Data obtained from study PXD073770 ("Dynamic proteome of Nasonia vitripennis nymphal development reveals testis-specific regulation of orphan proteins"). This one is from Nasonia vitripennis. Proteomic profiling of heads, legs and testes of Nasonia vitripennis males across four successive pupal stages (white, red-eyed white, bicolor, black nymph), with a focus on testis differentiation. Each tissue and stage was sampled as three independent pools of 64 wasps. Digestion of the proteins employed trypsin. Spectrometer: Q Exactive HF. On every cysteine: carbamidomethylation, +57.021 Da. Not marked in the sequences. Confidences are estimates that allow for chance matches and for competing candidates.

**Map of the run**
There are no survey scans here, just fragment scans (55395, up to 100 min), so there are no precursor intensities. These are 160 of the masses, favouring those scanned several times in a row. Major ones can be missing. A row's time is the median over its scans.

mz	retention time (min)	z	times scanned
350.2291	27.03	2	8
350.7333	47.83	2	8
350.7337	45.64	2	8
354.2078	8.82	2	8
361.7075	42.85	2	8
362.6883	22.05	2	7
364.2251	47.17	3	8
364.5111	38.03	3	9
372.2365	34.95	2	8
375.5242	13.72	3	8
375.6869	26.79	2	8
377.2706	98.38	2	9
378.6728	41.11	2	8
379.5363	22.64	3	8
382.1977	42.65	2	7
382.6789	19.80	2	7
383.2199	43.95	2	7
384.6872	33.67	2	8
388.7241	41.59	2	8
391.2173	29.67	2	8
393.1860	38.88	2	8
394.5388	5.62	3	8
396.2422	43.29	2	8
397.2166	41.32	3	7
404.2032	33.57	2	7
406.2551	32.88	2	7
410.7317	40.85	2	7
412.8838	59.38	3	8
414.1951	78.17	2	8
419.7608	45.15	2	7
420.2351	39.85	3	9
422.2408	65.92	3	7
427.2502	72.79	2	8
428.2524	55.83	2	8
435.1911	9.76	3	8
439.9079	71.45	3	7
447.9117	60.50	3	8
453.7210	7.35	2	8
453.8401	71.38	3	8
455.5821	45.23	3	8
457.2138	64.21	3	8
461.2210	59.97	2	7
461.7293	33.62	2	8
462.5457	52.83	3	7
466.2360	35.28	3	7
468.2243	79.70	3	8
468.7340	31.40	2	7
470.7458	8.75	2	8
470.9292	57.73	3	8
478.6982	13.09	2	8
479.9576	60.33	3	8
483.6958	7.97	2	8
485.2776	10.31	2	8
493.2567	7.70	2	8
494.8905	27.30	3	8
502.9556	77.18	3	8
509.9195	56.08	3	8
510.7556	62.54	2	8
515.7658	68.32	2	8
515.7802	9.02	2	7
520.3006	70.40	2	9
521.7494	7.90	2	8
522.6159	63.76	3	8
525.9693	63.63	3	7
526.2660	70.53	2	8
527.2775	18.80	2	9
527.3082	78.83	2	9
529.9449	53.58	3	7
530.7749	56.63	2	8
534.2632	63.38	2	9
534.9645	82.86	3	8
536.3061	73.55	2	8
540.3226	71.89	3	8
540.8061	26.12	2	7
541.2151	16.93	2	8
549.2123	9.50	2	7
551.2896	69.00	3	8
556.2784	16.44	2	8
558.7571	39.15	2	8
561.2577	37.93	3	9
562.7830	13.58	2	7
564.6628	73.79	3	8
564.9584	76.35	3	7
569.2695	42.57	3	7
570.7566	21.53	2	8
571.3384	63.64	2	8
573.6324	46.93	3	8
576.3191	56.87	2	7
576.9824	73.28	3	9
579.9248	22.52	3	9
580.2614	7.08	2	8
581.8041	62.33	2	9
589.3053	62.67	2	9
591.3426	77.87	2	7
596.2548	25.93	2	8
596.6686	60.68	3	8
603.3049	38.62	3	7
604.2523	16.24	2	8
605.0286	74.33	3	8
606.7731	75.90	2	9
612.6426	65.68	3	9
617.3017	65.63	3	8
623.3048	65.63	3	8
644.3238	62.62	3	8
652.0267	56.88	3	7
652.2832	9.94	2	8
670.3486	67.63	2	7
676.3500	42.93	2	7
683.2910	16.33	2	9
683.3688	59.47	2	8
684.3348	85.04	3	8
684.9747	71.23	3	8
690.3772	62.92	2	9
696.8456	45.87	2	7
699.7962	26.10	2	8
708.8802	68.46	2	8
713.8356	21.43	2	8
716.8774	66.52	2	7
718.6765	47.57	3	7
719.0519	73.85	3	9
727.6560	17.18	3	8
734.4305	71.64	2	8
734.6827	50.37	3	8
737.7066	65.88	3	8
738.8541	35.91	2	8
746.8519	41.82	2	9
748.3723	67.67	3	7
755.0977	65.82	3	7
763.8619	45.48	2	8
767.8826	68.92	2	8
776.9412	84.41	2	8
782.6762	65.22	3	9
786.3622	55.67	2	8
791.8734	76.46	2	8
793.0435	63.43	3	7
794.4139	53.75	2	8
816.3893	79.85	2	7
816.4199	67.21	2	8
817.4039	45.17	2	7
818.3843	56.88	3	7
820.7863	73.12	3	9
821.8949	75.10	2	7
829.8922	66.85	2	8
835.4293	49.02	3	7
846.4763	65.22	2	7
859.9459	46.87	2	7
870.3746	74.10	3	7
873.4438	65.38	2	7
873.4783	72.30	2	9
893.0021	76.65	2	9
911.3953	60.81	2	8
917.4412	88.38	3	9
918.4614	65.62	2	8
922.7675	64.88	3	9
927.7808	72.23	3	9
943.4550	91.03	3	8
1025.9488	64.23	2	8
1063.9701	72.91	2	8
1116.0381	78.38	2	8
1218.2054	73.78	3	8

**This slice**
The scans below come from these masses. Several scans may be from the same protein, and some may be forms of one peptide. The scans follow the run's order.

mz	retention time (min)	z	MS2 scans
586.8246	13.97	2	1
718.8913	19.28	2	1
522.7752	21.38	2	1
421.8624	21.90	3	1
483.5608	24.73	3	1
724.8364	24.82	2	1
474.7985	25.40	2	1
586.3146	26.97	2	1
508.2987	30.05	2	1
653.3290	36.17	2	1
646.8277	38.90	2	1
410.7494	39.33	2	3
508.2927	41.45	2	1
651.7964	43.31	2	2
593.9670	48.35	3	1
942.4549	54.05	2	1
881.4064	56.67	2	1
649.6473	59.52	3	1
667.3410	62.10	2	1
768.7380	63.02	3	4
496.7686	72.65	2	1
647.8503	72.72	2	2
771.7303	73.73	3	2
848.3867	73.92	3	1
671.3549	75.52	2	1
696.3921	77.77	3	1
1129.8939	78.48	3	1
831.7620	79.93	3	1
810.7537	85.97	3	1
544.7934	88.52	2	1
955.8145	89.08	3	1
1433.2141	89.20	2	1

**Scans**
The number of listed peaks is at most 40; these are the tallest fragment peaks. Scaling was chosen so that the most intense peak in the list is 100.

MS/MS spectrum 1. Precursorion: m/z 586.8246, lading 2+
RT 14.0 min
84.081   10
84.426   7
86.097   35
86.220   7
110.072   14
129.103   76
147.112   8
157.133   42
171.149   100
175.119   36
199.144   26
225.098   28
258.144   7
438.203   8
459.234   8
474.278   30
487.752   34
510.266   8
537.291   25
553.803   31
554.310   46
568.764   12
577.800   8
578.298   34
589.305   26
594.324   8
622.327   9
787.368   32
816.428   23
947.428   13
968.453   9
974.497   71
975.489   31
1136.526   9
Proposed sequence: VVGTNIDGNRK
Assignment confidence: 0.99
Alternatives: none
Annotation:
* 84.081 = imm K-NH3
* 86.097 = imm L/I
* 129.103 = y1-H2O
* 147.112 = y1
* 171.149 = a2
* 199.144 = b2
* 258.144 = int. VGT
* 474.278 = y4
* 487.752 = y9^2
* 537.291 = y10^2
* 589.305 = y5
* 816.428 = y7
* 974.497 = y9

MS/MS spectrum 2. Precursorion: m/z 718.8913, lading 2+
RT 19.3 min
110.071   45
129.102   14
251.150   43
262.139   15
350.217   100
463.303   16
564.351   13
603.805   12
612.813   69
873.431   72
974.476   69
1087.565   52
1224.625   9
Proposed sequence: VLHLTPEQEKDK
Assignment confidence: 0.90
Alternatives: none
Annotation:
* 110.071 = imm H
* 129.102 = y1-H2O
* 251.150 = int. LH
* 262.139 = y2
* 350.217 = b3
* 463.303 = b4
* 564.351 = b5
* 603.805 = y10-H2O^2
* 612.813 = y10^2
* 873.431 = y7
* 974.476 = y8
* 1087.565 = y9
* 1224.625 = y10

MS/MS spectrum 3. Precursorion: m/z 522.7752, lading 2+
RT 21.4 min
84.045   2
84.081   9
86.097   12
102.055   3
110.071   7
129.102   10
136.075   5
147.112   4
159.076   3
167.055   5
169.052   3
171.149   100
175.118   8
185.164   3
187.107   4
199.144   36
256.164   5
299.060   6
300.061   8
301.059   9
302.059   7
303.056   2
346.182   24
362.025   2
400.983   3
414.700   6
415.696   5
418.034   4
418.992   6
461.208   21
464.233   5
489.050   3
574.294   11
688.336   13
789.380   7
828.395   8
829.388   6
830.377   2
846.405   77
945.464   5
Against scan 1, this peptide measures about 128.10 Da lighter. The peaks in common include that scan's b2. Moved by the same mass: scan 1's y4 to 346.182 (y3 here), y5 to 461.208 (y4 here), y7 to 688.336 (y6 here), y9 to 846.405 (y8 here).
Proposed sequence: VVGTNIDGNR
Assignment confidence: 0.99
Alternatives: none
Annotation:
* 86.097 = imm L/I
* 159.076 = int. GT
* 171.149 = a2
* 175.118 = y1
* 199.144 = b2
* 256.164 = b3
* 346.182 = y3
* 414.700 = y8-H2O^2
* 461.208 = y4
* 464.233 = y9-H2O^2
* 574.294 = y5
* 688.336 = y6
* 789.380 = y7
* 828.395 = y8-H2O
* 846.405 = y8
* 945.464 = y9

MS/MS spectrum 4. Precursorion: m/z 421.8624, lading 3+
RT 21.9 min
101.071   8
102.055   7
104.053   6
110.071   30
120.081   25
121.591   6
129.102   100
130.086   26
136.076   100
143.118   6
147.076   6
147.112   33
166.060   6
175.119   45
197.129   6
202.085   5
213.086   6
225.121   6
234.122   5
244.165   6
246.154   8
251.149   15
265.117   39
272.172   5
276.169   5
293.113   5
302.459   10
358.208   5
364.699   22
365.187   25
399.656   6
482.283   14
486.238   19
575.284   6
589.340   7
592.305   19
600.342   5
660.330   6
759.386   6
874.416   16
Proposed sequence: YEPDNYHVAR
Assignment confidence: 0.99
Alternatives: none
Annotation:
* 102.055 = imm E
* 110.071 = imm H
* 136.076 = imm Y
* 175.119 = y1
* 213.086 = int. PD
* 246.154 = y2
* 265.117 = a2
* 293.113 = b2
* 482.283 = y4
* 486.238 = y8^2
* 759.386 = y6
* 874.416 = y7

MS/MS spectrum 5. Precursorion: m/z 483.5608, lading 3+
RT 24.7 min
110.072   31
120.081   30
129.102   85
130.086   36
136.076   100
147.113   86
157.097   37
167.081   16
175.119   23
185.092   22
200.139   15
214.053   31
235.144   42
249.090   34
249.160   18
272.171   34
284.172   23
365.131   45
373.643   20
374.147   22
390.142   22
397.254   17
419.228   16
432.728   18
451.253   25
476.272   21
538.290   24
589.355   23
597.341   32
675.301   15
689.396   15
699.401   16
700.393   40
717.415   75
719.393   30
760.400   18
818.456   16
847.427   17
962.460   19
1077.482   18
Proposed sequence: VGGGTDDSYAELHK
Assignment confidence: 0.99
Alternatives: none
Annotation:
* 110.072 = imm H
* 129.102 = a2
* 130.086 = y1-NH3
* 136.076 = imm Y
* 147.113 = y1
* 157.097 = b2
* 284.172 = y2
* 397.254 = y3
* 597.341 = y5
* 675.301 = y13^2
* 760.400 = y6
* 847.427 = y7
* 962.460 = y8
* 1077.482 = y9

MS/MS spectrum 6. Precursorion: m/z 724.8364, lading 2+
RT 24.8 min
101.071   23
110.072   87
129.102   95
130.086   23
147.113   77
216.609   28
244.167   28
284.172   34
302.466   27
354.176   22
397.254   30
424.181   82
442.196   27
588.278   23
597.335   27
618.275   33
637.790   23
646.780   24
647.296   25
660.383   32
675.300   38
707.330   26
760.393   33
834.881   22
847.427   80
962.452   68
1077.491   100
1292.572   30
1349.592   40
Same neutral mass as scan 5, at another charge and at about the same time. Shared peaks include that scan's y2, y3, y5, y6, y7, y8, y9 and y13^2.
Proposed sequence: VGGGTDDSYAELHK
Assignment confidence: 0.99
Alternatives: none
Annotation:
* 110.072 = imm H
* 129.102 = a2
* 130.086 = y1-NH3
* 147.113 = y1
* 284.172 = y2
* 354.176 = b5-H2O
* 397.254 = y3
* 597.335 = y5
* 618.275 = y11^2
* 637.790 = y12-H2O^2
* 675.300 = y13^2
* 760.393 = y6
* 847.427 = y7
* 962.452 = y8
* 1077.491 = y9
* 1292.572 = y12
* 1349.592 = y13

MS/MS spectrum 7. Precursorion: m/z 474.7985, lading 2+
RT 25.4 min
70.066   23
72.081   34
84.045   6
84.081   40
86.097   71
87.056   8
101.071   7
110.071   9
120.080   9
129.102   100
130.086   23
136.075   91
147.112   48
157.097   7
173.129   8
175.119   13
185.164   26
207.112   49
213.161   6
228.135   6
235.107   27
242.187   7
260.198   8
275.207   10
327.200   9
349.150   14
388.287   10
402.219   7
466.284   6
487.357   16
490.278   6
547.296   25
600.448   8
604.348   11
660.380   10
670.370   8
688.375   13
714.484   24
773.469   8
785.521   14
Proposed sequence: YANIVLKK
Assignment confidence: 0.99
Alternatives: none
Annotation:
* 72.081 = imm V
* 84.081 = imm K-NH3
* 86.097 = imm L/I
* 87.056 = imm N
* 129.102 = y1-H2O
* 130.086 = y1-NH3
* 136.075 = imm Y
* 147.112 = y1
* 185.164 = int. IV-CO
* 207.112 = a2
* 213.161 = int. IV
* 228.135 = int. NI
* 235.107 = b2
* 242.187 = int. LK
* 275.207 = y2
* 327.200 = int. NIV
* 349.150 = b3
* 388.287 = y3
* 466.284 = precursor-NH3^2
* 487.357 = y4
* 600.448 = y5
* 714.484 = y6
* 785.521 = y7

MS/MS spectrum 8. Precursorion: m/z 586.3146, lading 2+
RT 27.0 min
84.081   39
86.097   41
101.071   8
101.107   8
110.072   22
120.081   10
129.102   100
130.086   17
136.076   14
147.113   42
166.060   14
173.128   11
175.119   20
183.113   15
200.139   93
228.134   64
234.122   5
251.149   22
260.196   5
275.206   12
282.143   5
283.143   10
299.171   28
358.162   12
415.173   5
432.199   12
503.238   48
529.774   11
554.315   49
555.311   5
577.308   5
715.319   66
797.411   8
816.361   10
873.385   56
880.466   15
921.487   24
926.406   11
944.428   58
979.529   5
Proposed sequence: KVM(ox)FAM(ox)TAIK
Assignment confidence: 0.90
Alternatives: none
Annotation:
* 84.081 = imm K-NH3
* 86.097 = imm L/I
* 101.107 = a1
* 120.081 = imm F
* 129.102 = y1-H2O
* 130.086 = y1-NH3
* 147.113 = y1
* 260.196 = y2
* 554.315 = precursor-CH4SO^2
* 577.308 = precursor-H2O^2
* 797.411 = y7
* 880.466 = y8-CH4SO
* 979.529 = y9-CH4SO
Likely interfering peptide: NLAGTPDAPCR/2 at m/z 586.28, with y1 175.119, b2 228.134, b3 299.171, y3 432.199, y4 503.238, y6 715.319, y8 873.385, y9 944.428

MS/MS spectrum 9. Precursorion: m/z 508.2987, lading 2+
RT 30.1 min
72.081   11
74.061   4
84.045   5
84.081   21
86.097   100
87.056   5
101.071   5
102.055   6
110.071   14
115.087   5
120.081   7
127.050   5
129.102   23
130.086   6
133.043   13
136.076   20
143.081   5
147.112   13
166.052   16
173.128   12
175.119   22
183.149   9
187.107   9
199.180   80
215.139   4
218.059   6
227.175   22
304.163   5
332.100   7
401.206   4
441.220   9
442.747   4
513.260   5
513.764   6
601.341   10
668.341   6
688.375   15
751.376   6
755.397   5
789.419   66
Proposed sequence: LITSGQLQR
Assignment confidence: 0.99
Alternatives: none
Annotation:
* 74.061 = imm T
* 84.045 = imm Q-NH3
* 86.097 = imm L/I
* 101.071 = imm Q
* 175.119 = y1
* 199.180 = a2
* 215.139 = int. IT
* 227.175 = b2
* 442.747 = y8-H2O^2
* 601.341 = y5
* 688.375 = y6
* 789.419 = y7

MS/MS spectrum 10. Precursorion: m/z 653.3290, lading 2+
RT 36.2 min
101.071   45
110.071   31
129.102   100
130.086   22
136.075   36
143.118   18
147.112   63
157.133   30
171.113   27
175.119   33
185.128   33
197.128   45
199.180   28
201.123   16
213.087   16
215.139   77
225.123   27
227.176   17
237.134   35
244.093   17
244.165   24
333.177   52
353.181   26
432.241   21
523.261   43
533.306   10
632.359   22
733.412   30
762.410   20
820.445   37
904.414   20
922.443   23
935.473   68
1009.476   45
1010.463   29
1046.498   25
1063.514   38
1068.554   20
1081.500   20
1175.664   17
Proposed sequence: EIQDSTSLVGEK
Assignment confidence: 0.99
Alternatives: none
Annotation:
* 101.071 = imm Q
* 129.102 = y1-H2O
* 130.086 = y1-NH3
* 147.112 = y1
* 201.123 = int. SL
* 215.139 = a2
* 225.123 = b2-H2O
* 244.093 = int. QD
* 333.177 = y3
* 353.181 = b3-H2O
* 432.241 = y4
* 523.261 = y10-H2O^2
* 632.359 = y6
* 733.412 = y7
* 820.445 = y8
* 935.473 = y9
* 1046.498 = y10-NH3
* 1063.514 = y10
Likely interfering peptide: ALLSCTQSTAVR/2 at m/z 653.84, with y1 175.119, b2 185.128, y5 533.306, y7 762.410, y8 922.443, y9 1009.476

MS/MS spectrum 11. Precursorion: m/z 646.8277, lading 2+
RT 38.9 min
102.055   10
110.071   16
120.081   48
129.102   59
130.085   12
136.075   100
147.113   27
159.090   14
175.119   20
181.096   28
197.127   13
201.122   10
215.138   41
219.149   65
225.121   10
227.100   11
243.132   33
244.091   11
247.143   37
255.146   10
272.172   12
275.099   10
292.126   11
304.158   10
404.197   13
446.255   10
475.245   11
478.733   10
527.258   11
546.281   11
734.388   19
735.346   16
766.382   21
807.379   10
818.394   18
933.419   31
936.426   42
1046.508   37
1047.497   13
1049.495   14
Proposed sequence: FVIDSNAAAQEK
Assignment confidence: 0.90
Alternatives: none
Annotation:
* 102.055 = imm E
* 120.081 = imm F
* 129.102 = y1-H2O
* 130.085 = y1-NH3
* 147.113 = y1
* 219.149 = a2
* 247.143 = b2
* 475.245 = y4
* 546.281 = y5
* 818.394 = b8
* 933.419 = y9
* 1046.508 = y10

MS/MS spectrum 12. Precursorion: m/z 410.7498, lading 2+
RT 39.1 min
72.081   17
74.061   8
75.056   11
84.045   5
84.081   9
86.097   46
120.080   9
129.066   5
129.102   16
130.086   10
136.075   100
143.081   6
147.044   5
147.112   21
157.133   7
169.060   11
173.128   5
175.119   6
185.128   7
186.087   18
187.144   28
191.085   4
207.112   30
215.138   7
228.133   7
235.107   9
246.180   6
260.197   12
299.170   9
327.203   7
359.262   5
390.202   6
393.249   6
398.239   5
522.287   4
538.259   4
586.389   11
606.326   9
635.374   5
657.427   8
Against scan 7, the neutral mass is about 128.10 Da lighter. Shared peaks include that scan's b2 and y1. Shifted by that mass: that scan's y3 to 260.197 (y2 here), y4 to 359.262 (y3 here), y6 to 586.389 (y5 here), y7 to 657.427 (y6 here).
Proposed sequence: YANIVLK
Assignment confidence: 0.99
Alternatives: none
Annotation:
* 72.081 = imm V
* 84.081 = imm K-NH3
* 86.097 = imm L/I
* 129.102 = y1-H2O
* 130.086 = y1-NH3
* 136.075 = imm Y
* 147.112 = y1
* 186.087 = int. AN
* 207.112 = a2
* 228.133 = int. NI
* 235.107 = b2
* 260.197 = y2
* 299.170 = int. ANI
* 327.203 = int. NIV
* 359.262 = y3
* 398.239 = int. ANIV
* 586.389 = y5
* 657.427 = y6

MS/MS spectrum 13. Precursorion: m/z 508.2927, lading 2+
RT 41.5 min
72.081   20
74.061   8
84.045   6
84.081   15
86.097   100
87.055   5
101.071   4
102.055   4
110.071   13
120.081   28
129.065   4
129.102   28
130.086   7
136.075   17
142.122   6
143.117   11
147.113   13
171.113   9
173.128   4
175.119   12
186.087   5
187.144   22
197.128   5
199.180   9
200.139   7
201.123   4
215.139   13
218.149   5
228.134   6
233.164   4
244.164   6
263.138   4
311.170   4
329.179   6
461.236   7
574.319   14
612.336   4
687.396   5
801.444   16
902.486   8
Proposed sequence: ITNILNEAK
Assignment confidence: 0.99
Alternatives: none
Annotation:
* 74.061 = imm T
* 84.045 = imm E-H2O
* 84.081 = imm K-NH3
* 86.097 = imm L/I
* 87.055 = imm N
* 102.055 = imm E
* 129.102 = y1-H2O
* 130.086 = y1-NH3
* 147.113 = y1
* 187.144 = a2
* 197.128 = b2-H2O
* 200.139 = y2-H2O
* 201.123 = y2-NH3
* 215.139 = b2
* 218.149 = y2
* 228.134 = int. NI
* 311.170 = b3-H2O
* 329.179 = b3
* 461.236 = y4
* 574.319 = y5
* 687.396 = y6
* 801.444 = y7
* 902.486 = y8

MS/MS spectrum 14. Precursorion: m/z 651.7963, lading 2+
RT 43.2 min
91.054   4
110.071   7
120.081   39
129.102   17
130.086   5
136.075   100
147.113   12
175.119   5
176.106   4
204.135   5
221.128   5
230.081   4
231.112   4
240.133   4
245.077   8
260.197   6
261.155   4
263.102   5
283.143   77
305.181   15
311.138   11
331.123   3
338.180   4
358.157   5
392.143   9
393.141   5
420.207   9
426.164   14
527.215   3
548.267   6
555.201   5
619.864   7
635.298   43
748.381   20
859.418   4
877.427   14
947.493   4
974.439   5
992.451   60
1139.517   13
Proposed sequence: YFDEISQDTGK
Assignment confidence: 0.99
Alternatives: none
Annotation:
* 120.081 = imm F
* 129.102 = y1-H2O
* 130.086 = y1-NH3
* 136.075 = imm Y
* 147.113 = y1
* 204.135 = y2
* 245.077 = int. DE
* 263.102 = int. FD
* 283.143 = a2
* 305.181 = y3
* 311.138 = b2
* 331.123 = int. SQD
* 358.157 = int. DEI
* 392.143 = int. FDE
* 420.207 = y4
* 426.164 = b3
* 527.215 = a4
* 548.267 = y5
* 555.201 = b4
* 635.298 = y6
* 748.381 = y7
* 859.418 = y8-H2O
* 877.427 = y8
* 974.439 = y9-H2O
* 992.451 = y9
* 1139.517 = y10

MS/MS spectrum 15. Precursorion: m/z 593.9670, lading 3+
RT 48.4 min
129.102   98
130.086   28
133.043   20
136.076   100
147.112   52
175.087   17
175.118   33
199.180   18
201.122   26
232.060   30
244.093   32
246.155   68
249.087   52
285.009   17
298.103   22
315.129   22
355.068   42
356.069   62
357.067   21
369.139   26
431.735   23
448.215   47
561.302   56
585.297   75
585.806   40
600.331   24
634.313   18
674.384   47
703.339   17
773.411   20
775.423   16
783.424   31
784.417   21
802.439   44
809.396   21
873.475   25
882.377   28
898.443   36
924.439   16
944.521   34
Proposed sequence: none found
Part of the spectrum fits: QDAAQLLSDAR/2 at m/z 594.30, with y1 175.118, b2 244.093, y2 246.155, b3 315.129, y4 448.215, y5 561.302, y6 674.384, y7 802.439, y8 873.475, y9 944.521

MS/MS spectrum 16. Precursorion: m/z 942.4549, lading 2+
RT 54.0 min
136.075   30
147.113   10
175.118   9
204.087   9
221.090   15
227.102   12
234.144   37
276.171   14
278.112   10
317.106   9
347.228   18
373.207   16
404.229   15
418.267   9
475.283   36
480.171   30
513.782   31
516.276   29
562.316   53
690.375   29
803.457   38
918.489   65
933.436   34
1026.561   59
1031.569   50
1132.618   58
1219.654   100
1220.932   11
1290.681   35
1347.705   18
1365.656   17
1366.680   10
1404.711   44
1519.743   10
Proposed sequence: YGGSDGGASTLDLQSGALSK
Assignment confidence: 0.99
Alternatives: none
Annotation:
* 136.075 = imm Y
* 147.113 = y1
* 221.090 = b2
* 234.144 = y2
* 278.112 = b3
* 317.106 = int. GGSD
* 347.228 = y3
* 373.207 = int. ASTL
* 418.267 = y4
* 475.283 = y5
* 480.171 = b5
* 562.316 = y6
* 690.375 = y7
* 803.457 = y8
* 918.489 = y9
* 933.436 = precursor-H2O^2
* 1031.569 = y10
* 1132.618 = y11
* 1219.654 = y12
* 1290.681 = y13
* 1347.705 = y14
* 1404.711 = y15
* 1519.743 = y16

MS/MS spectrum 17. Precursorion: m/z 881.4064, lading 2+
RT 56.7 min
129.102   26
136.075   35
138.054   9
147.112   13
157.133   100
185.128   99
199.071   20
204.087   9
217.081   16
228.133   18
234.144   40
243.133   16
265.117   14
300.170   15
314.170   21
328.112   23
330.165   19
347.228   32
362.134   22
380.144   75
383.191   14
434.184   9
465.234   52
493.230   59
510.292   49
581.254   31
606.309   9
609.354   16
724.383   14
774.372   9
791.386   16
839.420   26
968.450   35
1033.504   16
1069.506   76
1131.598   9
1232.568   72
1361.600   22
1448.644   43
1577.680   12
Proposed sequence: ALESEYTEDDVYLSK
Assignment confidence: 0.99
Alternatives: none
Annotation:
* 129.102 = y1-H2O
* 136.075 = imm Y
* 147.112 = y1
* 157.133 = a2
* 185.128 = b2
* 199.071 = int. ES-H2O
* 217.081 = int. ES
* 234.144 = y2
* 243.133 = int. LE
* 265.117 = int. YT
* 314.170 = b3
* 330.165 = int. LES
* 347.228 = y3
* 362.134 = int. SEY-H2O
* 380.144 = int. SEY
* 383.191 = b4-H2O
* 510.292 = y4
* 609.354 = y5
* 724.383 = y6
* 839.420 = y7
* 968.450 = y8
* 1069.506 = y9
* 1232.568 = y10
* 1361.600 = y11
* 1448.644 = y12
* 1577.680 = y13

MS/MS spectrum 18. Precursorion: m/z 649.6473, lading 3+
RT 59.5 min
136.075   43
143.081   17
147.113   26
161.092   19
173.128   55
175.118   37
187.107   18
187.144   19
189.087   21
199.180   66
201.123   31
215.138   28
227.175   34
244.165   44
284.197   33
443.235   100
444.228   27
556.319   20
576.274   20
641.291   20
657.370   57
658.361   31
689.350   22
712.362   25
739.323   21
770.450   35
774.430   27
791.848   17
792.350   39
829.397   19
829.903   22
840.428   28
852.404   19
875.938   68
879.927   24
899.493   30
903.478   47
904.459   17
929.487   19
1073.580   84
Proposed sequence: STTSFIEDHSIALDDAPK
Assignment confidence: 0.90
Alternatives: none
Annotation:
* 147.113 = y1
* 161.092 = a2
* 189.087 = b2
* 244.165 = y2
* 712.362 = y13^2
* 829.397 = y15^2
* 829.903 = y15^2 isotope
* 852.404 = b16^2
* 879.927 = y16^2
* 929.487 = y9
Likely interfering peptide: IIGIEGTAISTPK/2 at m/z 650.38, with b2 227.175, b3 284.197, y8 774.430, y9 903.478, y11 1073.580

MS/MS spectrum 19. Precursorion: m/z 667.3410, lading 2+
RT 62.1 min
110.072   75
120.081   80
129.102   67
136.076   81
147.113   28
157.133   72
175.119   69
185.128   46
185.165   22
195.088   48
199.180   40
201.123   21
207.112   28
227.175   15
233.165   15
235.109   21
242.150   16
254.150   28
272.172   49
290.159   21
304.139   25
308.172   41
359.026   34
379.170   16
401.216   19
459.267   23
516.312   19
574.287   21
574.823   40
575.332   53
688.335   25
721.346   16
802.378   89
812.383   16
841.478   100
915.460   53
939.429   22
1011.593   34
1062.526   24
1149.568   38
Proposed sequence: ALSFLNNDGNLR
Assignment confidence: 0.90
Alternatives: none
Annotation:
* 120.081 = imm F
* 157.133 = a2
* 175.119 = y1
* 185.128 = b2
* 254.150 = b3-H2O
* 401.216 = b4-H2O
* 459.267 = y4
* 574.287 = y5
* 688.335 = y6
* 802.378 = y7
* 915.460 = y8
* 1062.526 = y9
* 1149.568 = y10

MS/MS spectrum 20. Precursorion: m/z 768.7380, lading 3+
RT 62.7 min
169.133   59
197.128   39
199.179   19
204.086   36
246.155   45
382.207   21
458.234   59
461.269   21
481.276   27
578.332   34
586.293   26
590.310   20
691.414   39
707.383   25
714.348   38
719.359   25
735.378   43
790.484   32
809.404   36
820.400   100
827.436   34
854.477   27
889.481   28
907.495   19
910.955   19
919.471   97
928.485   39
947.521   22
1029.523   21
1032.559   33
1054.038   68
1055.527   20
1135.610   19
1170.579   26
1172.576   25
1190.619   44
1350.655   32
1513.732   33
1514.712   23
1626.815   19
Proposed sequence: VPPNGLVIYCGTIVTEEGKEK isolated at M+1
Assignment confidence: 0.99
Alternatives: none
Annotation:
* 169.133 = a2
* 197.128 = b2
* 382.207 = int. PNGL
* 461.269 = y4
* 481.276 = int. PNGLV
* 578.332 = b6
* 590.310 = y5
* 719.359 = y6
* 735.378 = y20^3
* 790.484 = b8
* 820.400 = y7
* 919.471 = y8
* 1032.559 = y9
* 1054.038 = y19^2
* 1170.579 = b11
* 1190.619 = y11
* 1350.655 = y12
* 1513.732 = y13
* 1626.815 = y14

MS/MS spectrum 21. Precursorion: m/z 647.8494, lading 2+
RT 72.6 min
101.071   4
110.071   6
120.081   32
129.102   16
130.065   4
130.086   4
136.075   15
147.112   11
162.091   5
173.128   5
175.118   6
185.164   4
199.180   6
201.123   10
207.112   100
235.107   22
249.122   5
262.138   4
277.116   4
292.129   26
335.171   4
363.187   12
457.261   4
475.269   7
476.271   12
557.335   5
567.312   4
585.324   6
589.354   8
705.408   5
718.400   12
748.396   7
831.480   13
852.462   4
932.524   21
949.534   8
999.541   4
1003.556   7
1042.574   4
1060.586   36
Proposed sequence: SFGATLEIITDK
Assignment confidence: 0.99
Alternatives: none
Annotation:
* 120.081 = imm F
* 129.102 = y1-H2O
* 130.086 = y1-NH3
* 147.112 = y1
* 207.112 = a2
* 235.107 = b2
* 262.138 = y2
* 292.129 = b3
* 363.187 = y3
* 457.261 = int. TLEI
* 476.271 = y4
* 589.354 = y5
* 718.400 = y6
* 831.480 = y7
* 1003.556 = y9
* 1042.574 = y10-H2O
* 1060.586 = y10

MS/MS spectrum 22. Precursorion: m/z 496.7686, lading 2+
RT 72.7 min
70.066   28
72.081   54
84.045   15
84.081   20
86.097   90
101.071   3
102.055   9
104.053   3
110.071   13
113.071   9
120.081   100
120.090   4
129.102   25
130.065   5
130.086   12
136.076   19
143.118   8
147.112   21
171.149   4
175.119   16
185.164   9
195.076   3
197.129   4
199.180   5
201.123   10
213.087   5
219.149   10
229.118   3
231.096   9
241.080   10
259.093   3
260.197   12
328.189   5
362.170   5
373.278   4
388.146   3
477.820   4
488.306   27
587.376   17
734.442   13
Proposed sequence: EEFVDLLK
Assignment confidence: 0.99
Alternatives: none
Annotation:
* 72.081 = imm V
* 84.045 = imm E-H2O
* 84.081 = imm K-NH3
* 86.097 = imm L/I
* 102.055 = a1
* 120.081 = imm F
* 129.102 = y1-H2O
* 130.086 = y1-NH3
* 147.112 = y1
* 201.123 = int. DL-CO
* 229.118 = int. DL
* 231.096 = a2
* 241.080 = b2-H2O
* 259.093 = b2
* 260.197 = y2
* 328.189 = int. VDL
* 362.170 = int. FVD
* 373.278 = y3
* 388.146 = b3-H2O
* 488.306 = y4
* 587.376 = y5
* 734.442 = y6

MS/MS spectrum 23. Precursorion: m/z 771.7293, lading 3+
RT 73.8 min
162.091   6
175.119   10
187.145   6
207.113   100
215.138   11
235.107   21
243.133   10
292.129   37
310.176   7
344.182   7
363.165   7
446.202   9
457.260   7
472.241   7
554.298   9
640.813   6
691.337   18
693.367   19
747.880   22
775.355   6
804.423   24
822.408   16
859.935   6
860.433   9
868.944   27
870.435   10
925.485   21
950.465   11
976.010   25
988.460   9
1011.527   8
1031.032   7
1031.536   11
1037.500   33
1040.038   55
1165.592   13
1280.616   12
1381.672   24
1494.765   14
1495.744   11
Compared with scan 21, the neutral mass is about 1018.48 Da heavier. Recurring here: scan 21's b2 and b3. Shifted by that mass: scan 21's y1 to 1165.592 (y10 here), y2 to 1280.616 (y11 here), y3 to 1381.672 (y12 here), y4 to 1494.765 (y13 here).
Proposed sequence: SFGATLEIITDKSQEGSQFVR
Assignment confidence: 0.99
Alternatives: none
Annotation:
* 175.119 = y1
* 187.145 = int. TL-CO
* 207.113 = a2
* 215.138 = int. TL
* 235.107 = b2
* 243.133 = int. LE
* 292.129 = b3
* 344.182 = int. TLE
* 363.165 = b4
* 446.202 = b5-H2O
* 640.813 = y11^2
* 691.337 = y12^2
* 693.367 = y6
* 747.880 = y13^2
* 804.423 = y14^2
* 822.408 = y7
* 859.935 = y15-H2O^2
* 860.433 = y15-NH3^2
* 868.944 = y15^2
* 925.485 = y16^2
* 950.465 = y8
* 976.010 = y17^2
* 1011.527 = y18^2
* 1031.032 = y19-H2O^2
* 1031.536 = y19-H2O^2 isotope
* 1037.500 = y9
* 1040.038 = y19^2
* 1165.592 = y10
* 1280.616 = y11
* 1381.672 = y12
* 1494.765 = y13

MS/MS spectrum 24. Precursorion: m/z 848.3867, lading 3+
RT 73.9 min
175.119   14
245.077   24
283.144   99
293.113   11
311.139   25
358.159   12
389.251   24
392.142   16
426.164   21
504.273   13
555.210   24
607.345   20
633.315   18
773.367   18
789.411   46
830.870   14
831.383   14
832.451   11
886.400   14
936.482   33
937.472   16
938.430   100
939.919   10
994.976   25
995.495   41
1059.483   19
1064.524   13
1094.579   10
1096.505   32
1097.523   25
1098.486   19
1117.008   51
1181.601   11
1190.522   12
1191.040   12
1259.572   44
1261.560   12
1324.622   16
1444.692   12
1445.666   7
Against scan 14, this peptide measures about 1240.56 Da heavier. The peaks in common include that scan's b2, b3 and b4. Moved by the same mass: scan 14's y2 to 1444.692 (y12 here).
Proposed sequence: YFDEISQDTGKYCFGVEDTLR
Assignment confidence: 0.99
Alternatives: none
Annotation:
* 175.119 = y1
* 245.077 = int. DE
* 283.144 = a2
* 311.139 = b2
* 358.159 = int. DEI
* 389.251 = y3
* 392.142 = int. FDE
* 426.164 = b3
* 504.273 = y4
* 555.210 = b4
* 633.315 = y5
* 773.367 = y13^2
* 789.411 = y7
* 830.870 = y14^2
* 886.400 = y15-NH3^2
* 936.482 = y8
* 938.430 = y16^2
* 994.976 = y17^2
* 1059.483 = y18^2
* 1096.505 = y9
* 1117.008 = y19^2
* 1190.522 = y20^2
* 1259.572 = y10
* 1444.692 = y12

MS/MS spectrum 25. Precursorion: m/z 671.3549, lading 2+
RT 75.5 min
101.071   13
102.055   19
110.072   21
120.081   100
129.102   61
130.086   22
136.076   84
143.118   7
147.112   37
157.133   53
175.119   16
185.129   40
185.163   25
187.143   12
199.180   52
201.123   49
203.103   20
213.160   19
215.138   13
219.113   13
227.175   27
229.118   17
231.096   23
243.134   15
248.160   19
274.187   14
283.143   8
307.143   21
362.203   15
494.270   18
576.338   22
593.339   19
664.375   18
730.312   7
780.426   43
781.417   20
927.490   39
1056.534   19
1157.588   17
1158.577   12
Proposed sequence: ALTEFGFTLNTK
Assignment confidence: 0.99
Alternatives: none
Annotation:
* 102.055 = imm E
* 120.081 = imm F
* 129.102 = y1-H2O
* 130.086 = y1-NH3
* 147.112 = y1
* 157.133 = a2
* 185.129 = b2
* 248.160 = y2
* 362.203 = y3
* 576.338 = y5
* 780.426 = y7
* 927.490 = y8
* 1056.534 = y9
* 1157.588 = y10

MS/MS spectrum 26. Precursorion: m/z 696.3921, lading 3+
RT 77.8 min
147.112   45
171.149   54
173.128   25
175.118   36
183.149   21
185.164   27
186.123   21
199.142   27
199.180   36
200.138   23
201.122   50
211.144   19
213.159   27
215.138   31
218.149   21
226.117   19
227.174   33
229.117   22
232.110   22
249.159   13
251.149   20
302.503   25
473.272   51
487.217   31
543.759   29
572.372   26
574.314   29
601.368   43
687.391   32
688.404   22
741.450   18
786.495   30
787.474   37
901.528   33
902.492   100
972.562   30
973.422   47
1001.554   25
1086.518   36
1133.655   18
Proposed sequence: VVSDKLVSASEADTLLQLAK
Assignment confidence: 0.90
Alternatives: none
Annotation:
* 147.112 = y1
* 171.149 = a2
* 199.142 = b2
* 200.138 = y2-H2O
* 201.122 = y2-NH3
* 218.149 = y2
* 572.372 = y5
* 741.450 = b7
* 786.495 = y7
* 901.528 = y8
* 972.562 = y9

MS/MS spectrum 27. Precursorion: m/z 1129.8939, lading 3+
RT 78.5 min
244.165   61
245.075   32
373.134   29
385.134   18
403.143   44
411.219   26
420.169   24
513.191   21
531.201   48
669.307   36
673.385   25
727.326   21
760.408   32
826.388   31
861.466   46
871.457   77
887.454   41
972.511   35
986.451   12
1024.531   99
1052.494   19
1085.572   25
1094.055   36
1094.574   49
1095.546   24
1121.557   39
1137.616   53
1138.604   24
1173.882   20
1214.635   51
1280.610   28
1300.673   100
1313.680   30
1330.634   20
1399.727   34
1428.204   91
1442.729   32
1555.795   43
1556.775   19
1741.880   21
Proposed sequence: no reliable match

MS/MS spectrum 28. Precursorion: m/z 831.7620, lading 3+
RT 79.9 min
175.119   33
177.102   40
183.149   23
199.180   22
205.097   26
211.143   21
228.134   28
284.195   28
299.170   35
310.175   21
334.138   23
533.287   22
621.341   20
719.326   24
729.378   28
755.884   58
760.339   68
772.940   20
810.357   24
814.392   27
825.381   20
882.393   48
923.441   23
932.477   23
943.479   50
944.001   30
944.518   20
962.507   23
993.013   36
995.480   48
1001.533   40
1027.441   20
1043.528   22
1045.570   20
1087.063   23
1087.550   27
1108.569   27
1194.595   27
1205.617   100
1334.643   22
Proposed sequence: QISKDELVTCLPILYSNVEDR isolated at M+1
Assignment confidence: 0.90
Alternatives: none
Annotation:
* 175.119 = y1
* 719.326 = y6
* 882.393 = y7
* 995.480 = y8
* 1108.569 = y9
* 1205.617 = y10

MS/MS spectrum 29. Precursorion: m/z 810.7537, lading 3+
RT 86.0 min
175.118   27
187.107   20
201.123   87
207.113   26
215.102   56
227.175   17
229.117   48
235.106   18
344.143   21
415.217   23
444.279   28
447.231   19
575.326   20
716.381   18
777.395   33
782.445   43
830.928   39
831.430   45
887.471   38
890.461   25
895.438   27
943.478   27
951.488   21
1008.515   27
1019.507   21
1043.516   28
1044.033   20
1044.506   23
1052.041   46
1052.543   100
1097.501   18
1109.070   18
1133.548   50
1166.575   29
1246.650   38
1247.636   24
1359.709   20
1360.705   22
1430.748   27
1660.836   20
Proposed sequence: VDISNQLTEALLNELSDKNWK
Assignment confidence: 0.99
Alternatives: none
Annotation:
* 187.107 = a2
* 201.123 = int. IS
* 215.102 = b2
* 227.175 = int. LL
* 229.117 = int. DI
* 415.217 = b4
* 447.231 = y3
* 575.326 = y4
* 777.395 = y6
* 830.928 = y14^2
* 831.430 = y14^2 isotope
* 887.471 = y15^2
* 890.461 = y7
* 951.488 = y16^2
* 1008.515 = y17^2
* 1019.507 = y8
* 1043.516 = y18-NH3^2
* 1052.041 = y18^2
* 1052.543 = y18^2 isotope
* 1133.548 = y9
* 1166.575 = b11-H2O
* 1246.650 = y10
* 1359.709 = y11
* 1360.705 = y11 isotope
* 1430.748 = y12
* 1660.836 = y14

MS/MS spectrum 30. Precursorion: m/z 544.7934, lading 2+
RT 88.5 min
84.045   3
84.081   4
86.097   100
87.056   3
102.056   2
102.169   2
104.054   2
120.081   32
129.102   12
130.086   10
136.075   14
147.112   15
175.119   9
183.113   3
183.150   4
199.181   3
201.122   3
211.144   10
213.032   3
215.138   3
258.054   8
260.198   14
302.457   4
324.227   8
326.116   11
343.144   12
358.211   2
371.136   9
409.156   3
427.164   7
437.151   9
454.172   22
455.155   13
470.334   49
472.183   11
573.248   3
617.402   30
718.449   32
Proposed sequence: no reliable match

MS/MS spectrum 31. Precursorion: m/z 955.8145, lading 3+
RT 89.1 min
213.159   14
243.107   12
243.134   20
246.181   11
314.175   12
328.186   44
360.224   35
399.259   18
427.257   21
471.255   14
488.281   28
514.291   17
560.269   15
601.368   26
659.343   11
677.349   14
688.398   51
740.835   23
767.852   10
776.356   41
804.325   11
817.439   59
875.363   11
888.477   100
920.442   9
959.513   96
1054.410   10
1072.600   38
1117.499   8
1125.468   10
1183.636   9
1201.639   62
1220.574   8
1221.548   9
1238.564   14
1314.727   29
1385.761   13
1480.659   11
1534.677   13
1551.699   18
Proposed sequence: LVDVSYGGENGFNQAIELAAESLQNVK
Assignment confidence: 0.99
Alternatives: none
Annotation:
* 213.159 = b2
* 243.107 = int. NQ
* 243.134 = int. IE
* 246.181 = y2
* 328.186 = b3
* 360.224 = y3
* 399.259 = a4
* 427.257 = b4
* 471.255 = y4-NH3
* 488.281 = y4
* 514.291 = b5
* 601.368 = y5
* 659.343 = b6-H2O
* 677.349 = b6
* 688.398 = y6
* 817.439 = y7
* 888.477 = y8
* 920.442 = b9
* 959.513 = y9
* 1072.600 = y10
* 1183.636 = y11-H2O
* 1201.639 = y11
* 1221.548 = b12-NH3
* 1238.564 = b12
* 1314.727 = y12
* 1385.761 = y13
* 1480.659 = b14
* 1534.677 = b15-NH3
* 1551.699 = b15

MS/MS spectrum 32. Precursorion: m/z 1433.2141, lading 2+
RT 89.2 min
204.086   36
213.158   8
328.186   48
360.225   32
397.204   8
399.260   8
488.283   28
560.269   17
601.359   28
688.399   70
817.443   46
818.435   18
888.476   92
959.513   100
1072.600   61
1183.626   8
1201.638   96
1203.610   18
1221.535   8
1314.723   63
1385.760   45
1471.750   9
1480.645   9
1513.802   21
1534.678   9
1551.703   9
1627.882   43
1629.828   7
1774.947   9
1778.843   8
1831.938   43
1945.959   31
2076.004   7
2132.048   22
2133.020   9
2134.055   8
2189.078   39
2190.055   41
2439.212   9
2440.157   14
Same neutral mass as scan 31, in a different charge state and at about the same time. Recurring here: that scan's y6, y7, y8, y9, y10, y11, y12 and y13.
Proposed sequence: LVDVSYGGENGFNQAIELAAESLQNVK
Assignment confidence: 0.99
Alternatives: none
Annotation:
* 213.158 = b2
* 328.186 = b3
* 360.225 = y3
* 488.283 = y4
* 601.359 = y5
* 688.399 = y6
* 817.443 = y7
* 888.476 = y8
* 959.513 = y9
* 1072.600 = y10
* 1183.626 = y11-H2O
* 1201.638 = y11
* 1221.535 = b12-NH3
* 1314.723 = y12
* 1385.760 = y13
* 1480.645 = b14
* 1513.802 = y14
* 1534.678 = b15-NH3
* 1551.703 = b15
* 1627.882 = y15
* 1774.947 = y16
* 1831.938 = y17
* 1945.959 = y18
* 2132.048 = y20
* 2189.078 = y21
* 2439.212 = y23

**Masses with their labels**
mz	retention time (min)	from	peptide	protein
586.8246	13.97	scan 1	VVGTNIDGNRK	Small ribosomal subunit protein uS13 (A0A7M7QJM0)
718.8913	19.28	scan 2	VLHLTPEQEKDK	Eukaryotic peptide chain release factor subunit 1 (A0A7M7H6Y0)
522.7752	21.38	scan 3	VVGTNIDGNR	Small ribosomal subunit protein uS13 (A0A7M7QJM0)
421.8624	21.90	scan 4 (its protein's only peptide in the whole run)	YEPDNYHVAR	SMP-LTD domain-containing protein (A0A7M7G944) (rests on one peptide)
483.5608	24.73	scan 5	VGGGTDDSYAELHK	ubiquitinyl hydrolase 1 (A0A7M7G4C3)
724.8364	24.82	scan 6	VGGGTDDSYAELHK	ubiquitinyl hydrolase 1 (A0A7M7G4C3)
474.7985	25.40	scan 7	YANIVLKK	Small ribosomal subunit protein uS13 (A0A7M7QJM0)
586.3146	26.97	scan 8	KVM(ox)FAM(ox)TAIK	Small ribosomal subunit protein uS13 (A0A7M7QJM0)
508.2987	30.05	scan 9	LITSGQLQR	ubiquitinyl hydrolase 1 (A0A7M7G4C3)
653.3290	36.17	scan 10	EIQDSTSLVGEK	ubiquitinyl hydrolase 1 (A0A7M7G4C3)
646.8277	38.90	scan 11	FVIDSNAAAQEK	TOG domain-containing protein (A0A7M7QK67)
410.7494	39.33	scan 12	YANIVLK	Small ribosomal subunit protein uS13 (A0A7M7QJM0)
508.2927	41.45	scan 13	ITNILNEAK	TOG domain-containing protein (A0A7M7QK67)
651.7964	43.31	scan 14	YFDEISQDTGK	Eukaryotic peptide chain release factor subunit 1 (A0A7M7H6Y0)
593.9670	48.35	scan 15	no label	-
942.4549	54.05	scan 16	YGGSDGGASTLDLQSGALSK	Fe2OG dioxygenase domain-containing protein (A0A7M7GA62)
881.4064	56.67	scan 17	ALESEYTEDDVYLSK	ubiquitinyl hydrolase 1 (A0A7M7G4C3)
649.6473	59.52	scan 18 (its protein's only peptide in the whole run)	STTSFIEDHSIALDDAPK	Cell division cycle protein 16 homolog (A0A7M7G4M7) (rests on one peptide)
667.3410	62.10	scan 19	ALSFLNNDGNLR	N-terminal kinase-like protein (A0A7M7H5X0)
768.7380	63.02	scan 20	VPPNGLVIYCGTIVTEEGKEK isolated at M+1	Eukaryotic peptide chain release factor subunit 1 (A0A7M7H6Y0)
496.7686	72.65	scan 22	EEFVDLLK	TOG domain-containing protein (A0A7M7QK67)
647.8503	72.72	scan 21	SFGATLEIITDK	Eukaryotic peptide chain release factor subunit 1 (A0A7M7H6Y0)
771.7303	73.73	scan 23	SFGATLEIITDKSQEGSQFVR	Eukaryotic peptide chain release factor subunit 1 (A0A7M7H6Y0)
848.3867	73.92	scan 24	YFDEISQDTGKYCFGVEDTLR	Eukaryotic peptide chain release factor subunit 1 (A0A7M7H6Y0)
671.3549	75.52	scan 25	ALTEFGFTLNTK	TOG domain-containing protein (A0A7M7QK67)
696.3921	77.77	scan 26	VVSDKLVSASEADTLLQLAK	Fe2OG dioxygenase domain-containing protein (A0A7M7GA62)
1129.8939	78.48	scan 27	no label	-
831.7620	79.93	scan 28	QISKDELVTCLPILYSNVEDR isolated at M+1	TOG domain-containing protein (A0A7M7QK67)
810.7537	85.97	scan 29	VDISNQLTEALLNELSDKNWK	TOG domain-containing protein (A0A7M7QK67)
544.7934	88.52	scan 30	no label	-
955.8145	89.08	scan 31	LVDVSYGGENGFNQAIELAAESLQNVK	Eukaryotic peptide chain release factor subunit 1 (A0A7M7H6Y0)
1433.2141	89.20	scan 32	LVDVSYGGENGFNQAIELAAESLQNVK	Eukaryotic peptide chain release factor subunit 1 (A0A7M7H6Y0)

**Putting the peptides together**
- Scans 1, 3, 7, 8 and 12: 5 peptides of Small ribosomal subunit protein uS13 (A0A7M7QJM0). These scans cover residues 15-34 and 40-47 of its 152 residues.
- Scans 2, 14, 20, 21, 23, 24, 31 and 32: 7 peptides of Eukaryotic peptide chain release factor subunit 1 (100118208, A0A7M7H6Y0). These scans cover residues 88-108, 253-279, 290-310, 343-354 and 384-404 of its 437 residues.
- Scans 5, 6, 9, 10 and 17: 4 peptides of ubiquitinyl hydrolase 1 (100118027, A0A7M7G4C3). These scans cover residues 32-43, 48-62, 140-153 and 170-178 of its 264 residues.
- Scans 11, 13, 22, 25, 28 and 29: 6 peptides of TOG domain-containing protein (A0A7M7QK67). These scans cover residues 56-67, 728-739, 847-867, 876-884, 1005-1025 and 1163-1170 of its 1992 residues.
- Scans 16 and 26: 2 peptides of Fe2OG dioxygenase domain-containing protein (100121467, A0A7M7GA62). These scans cover residues 115-134 and 139-158 of its 327 residues.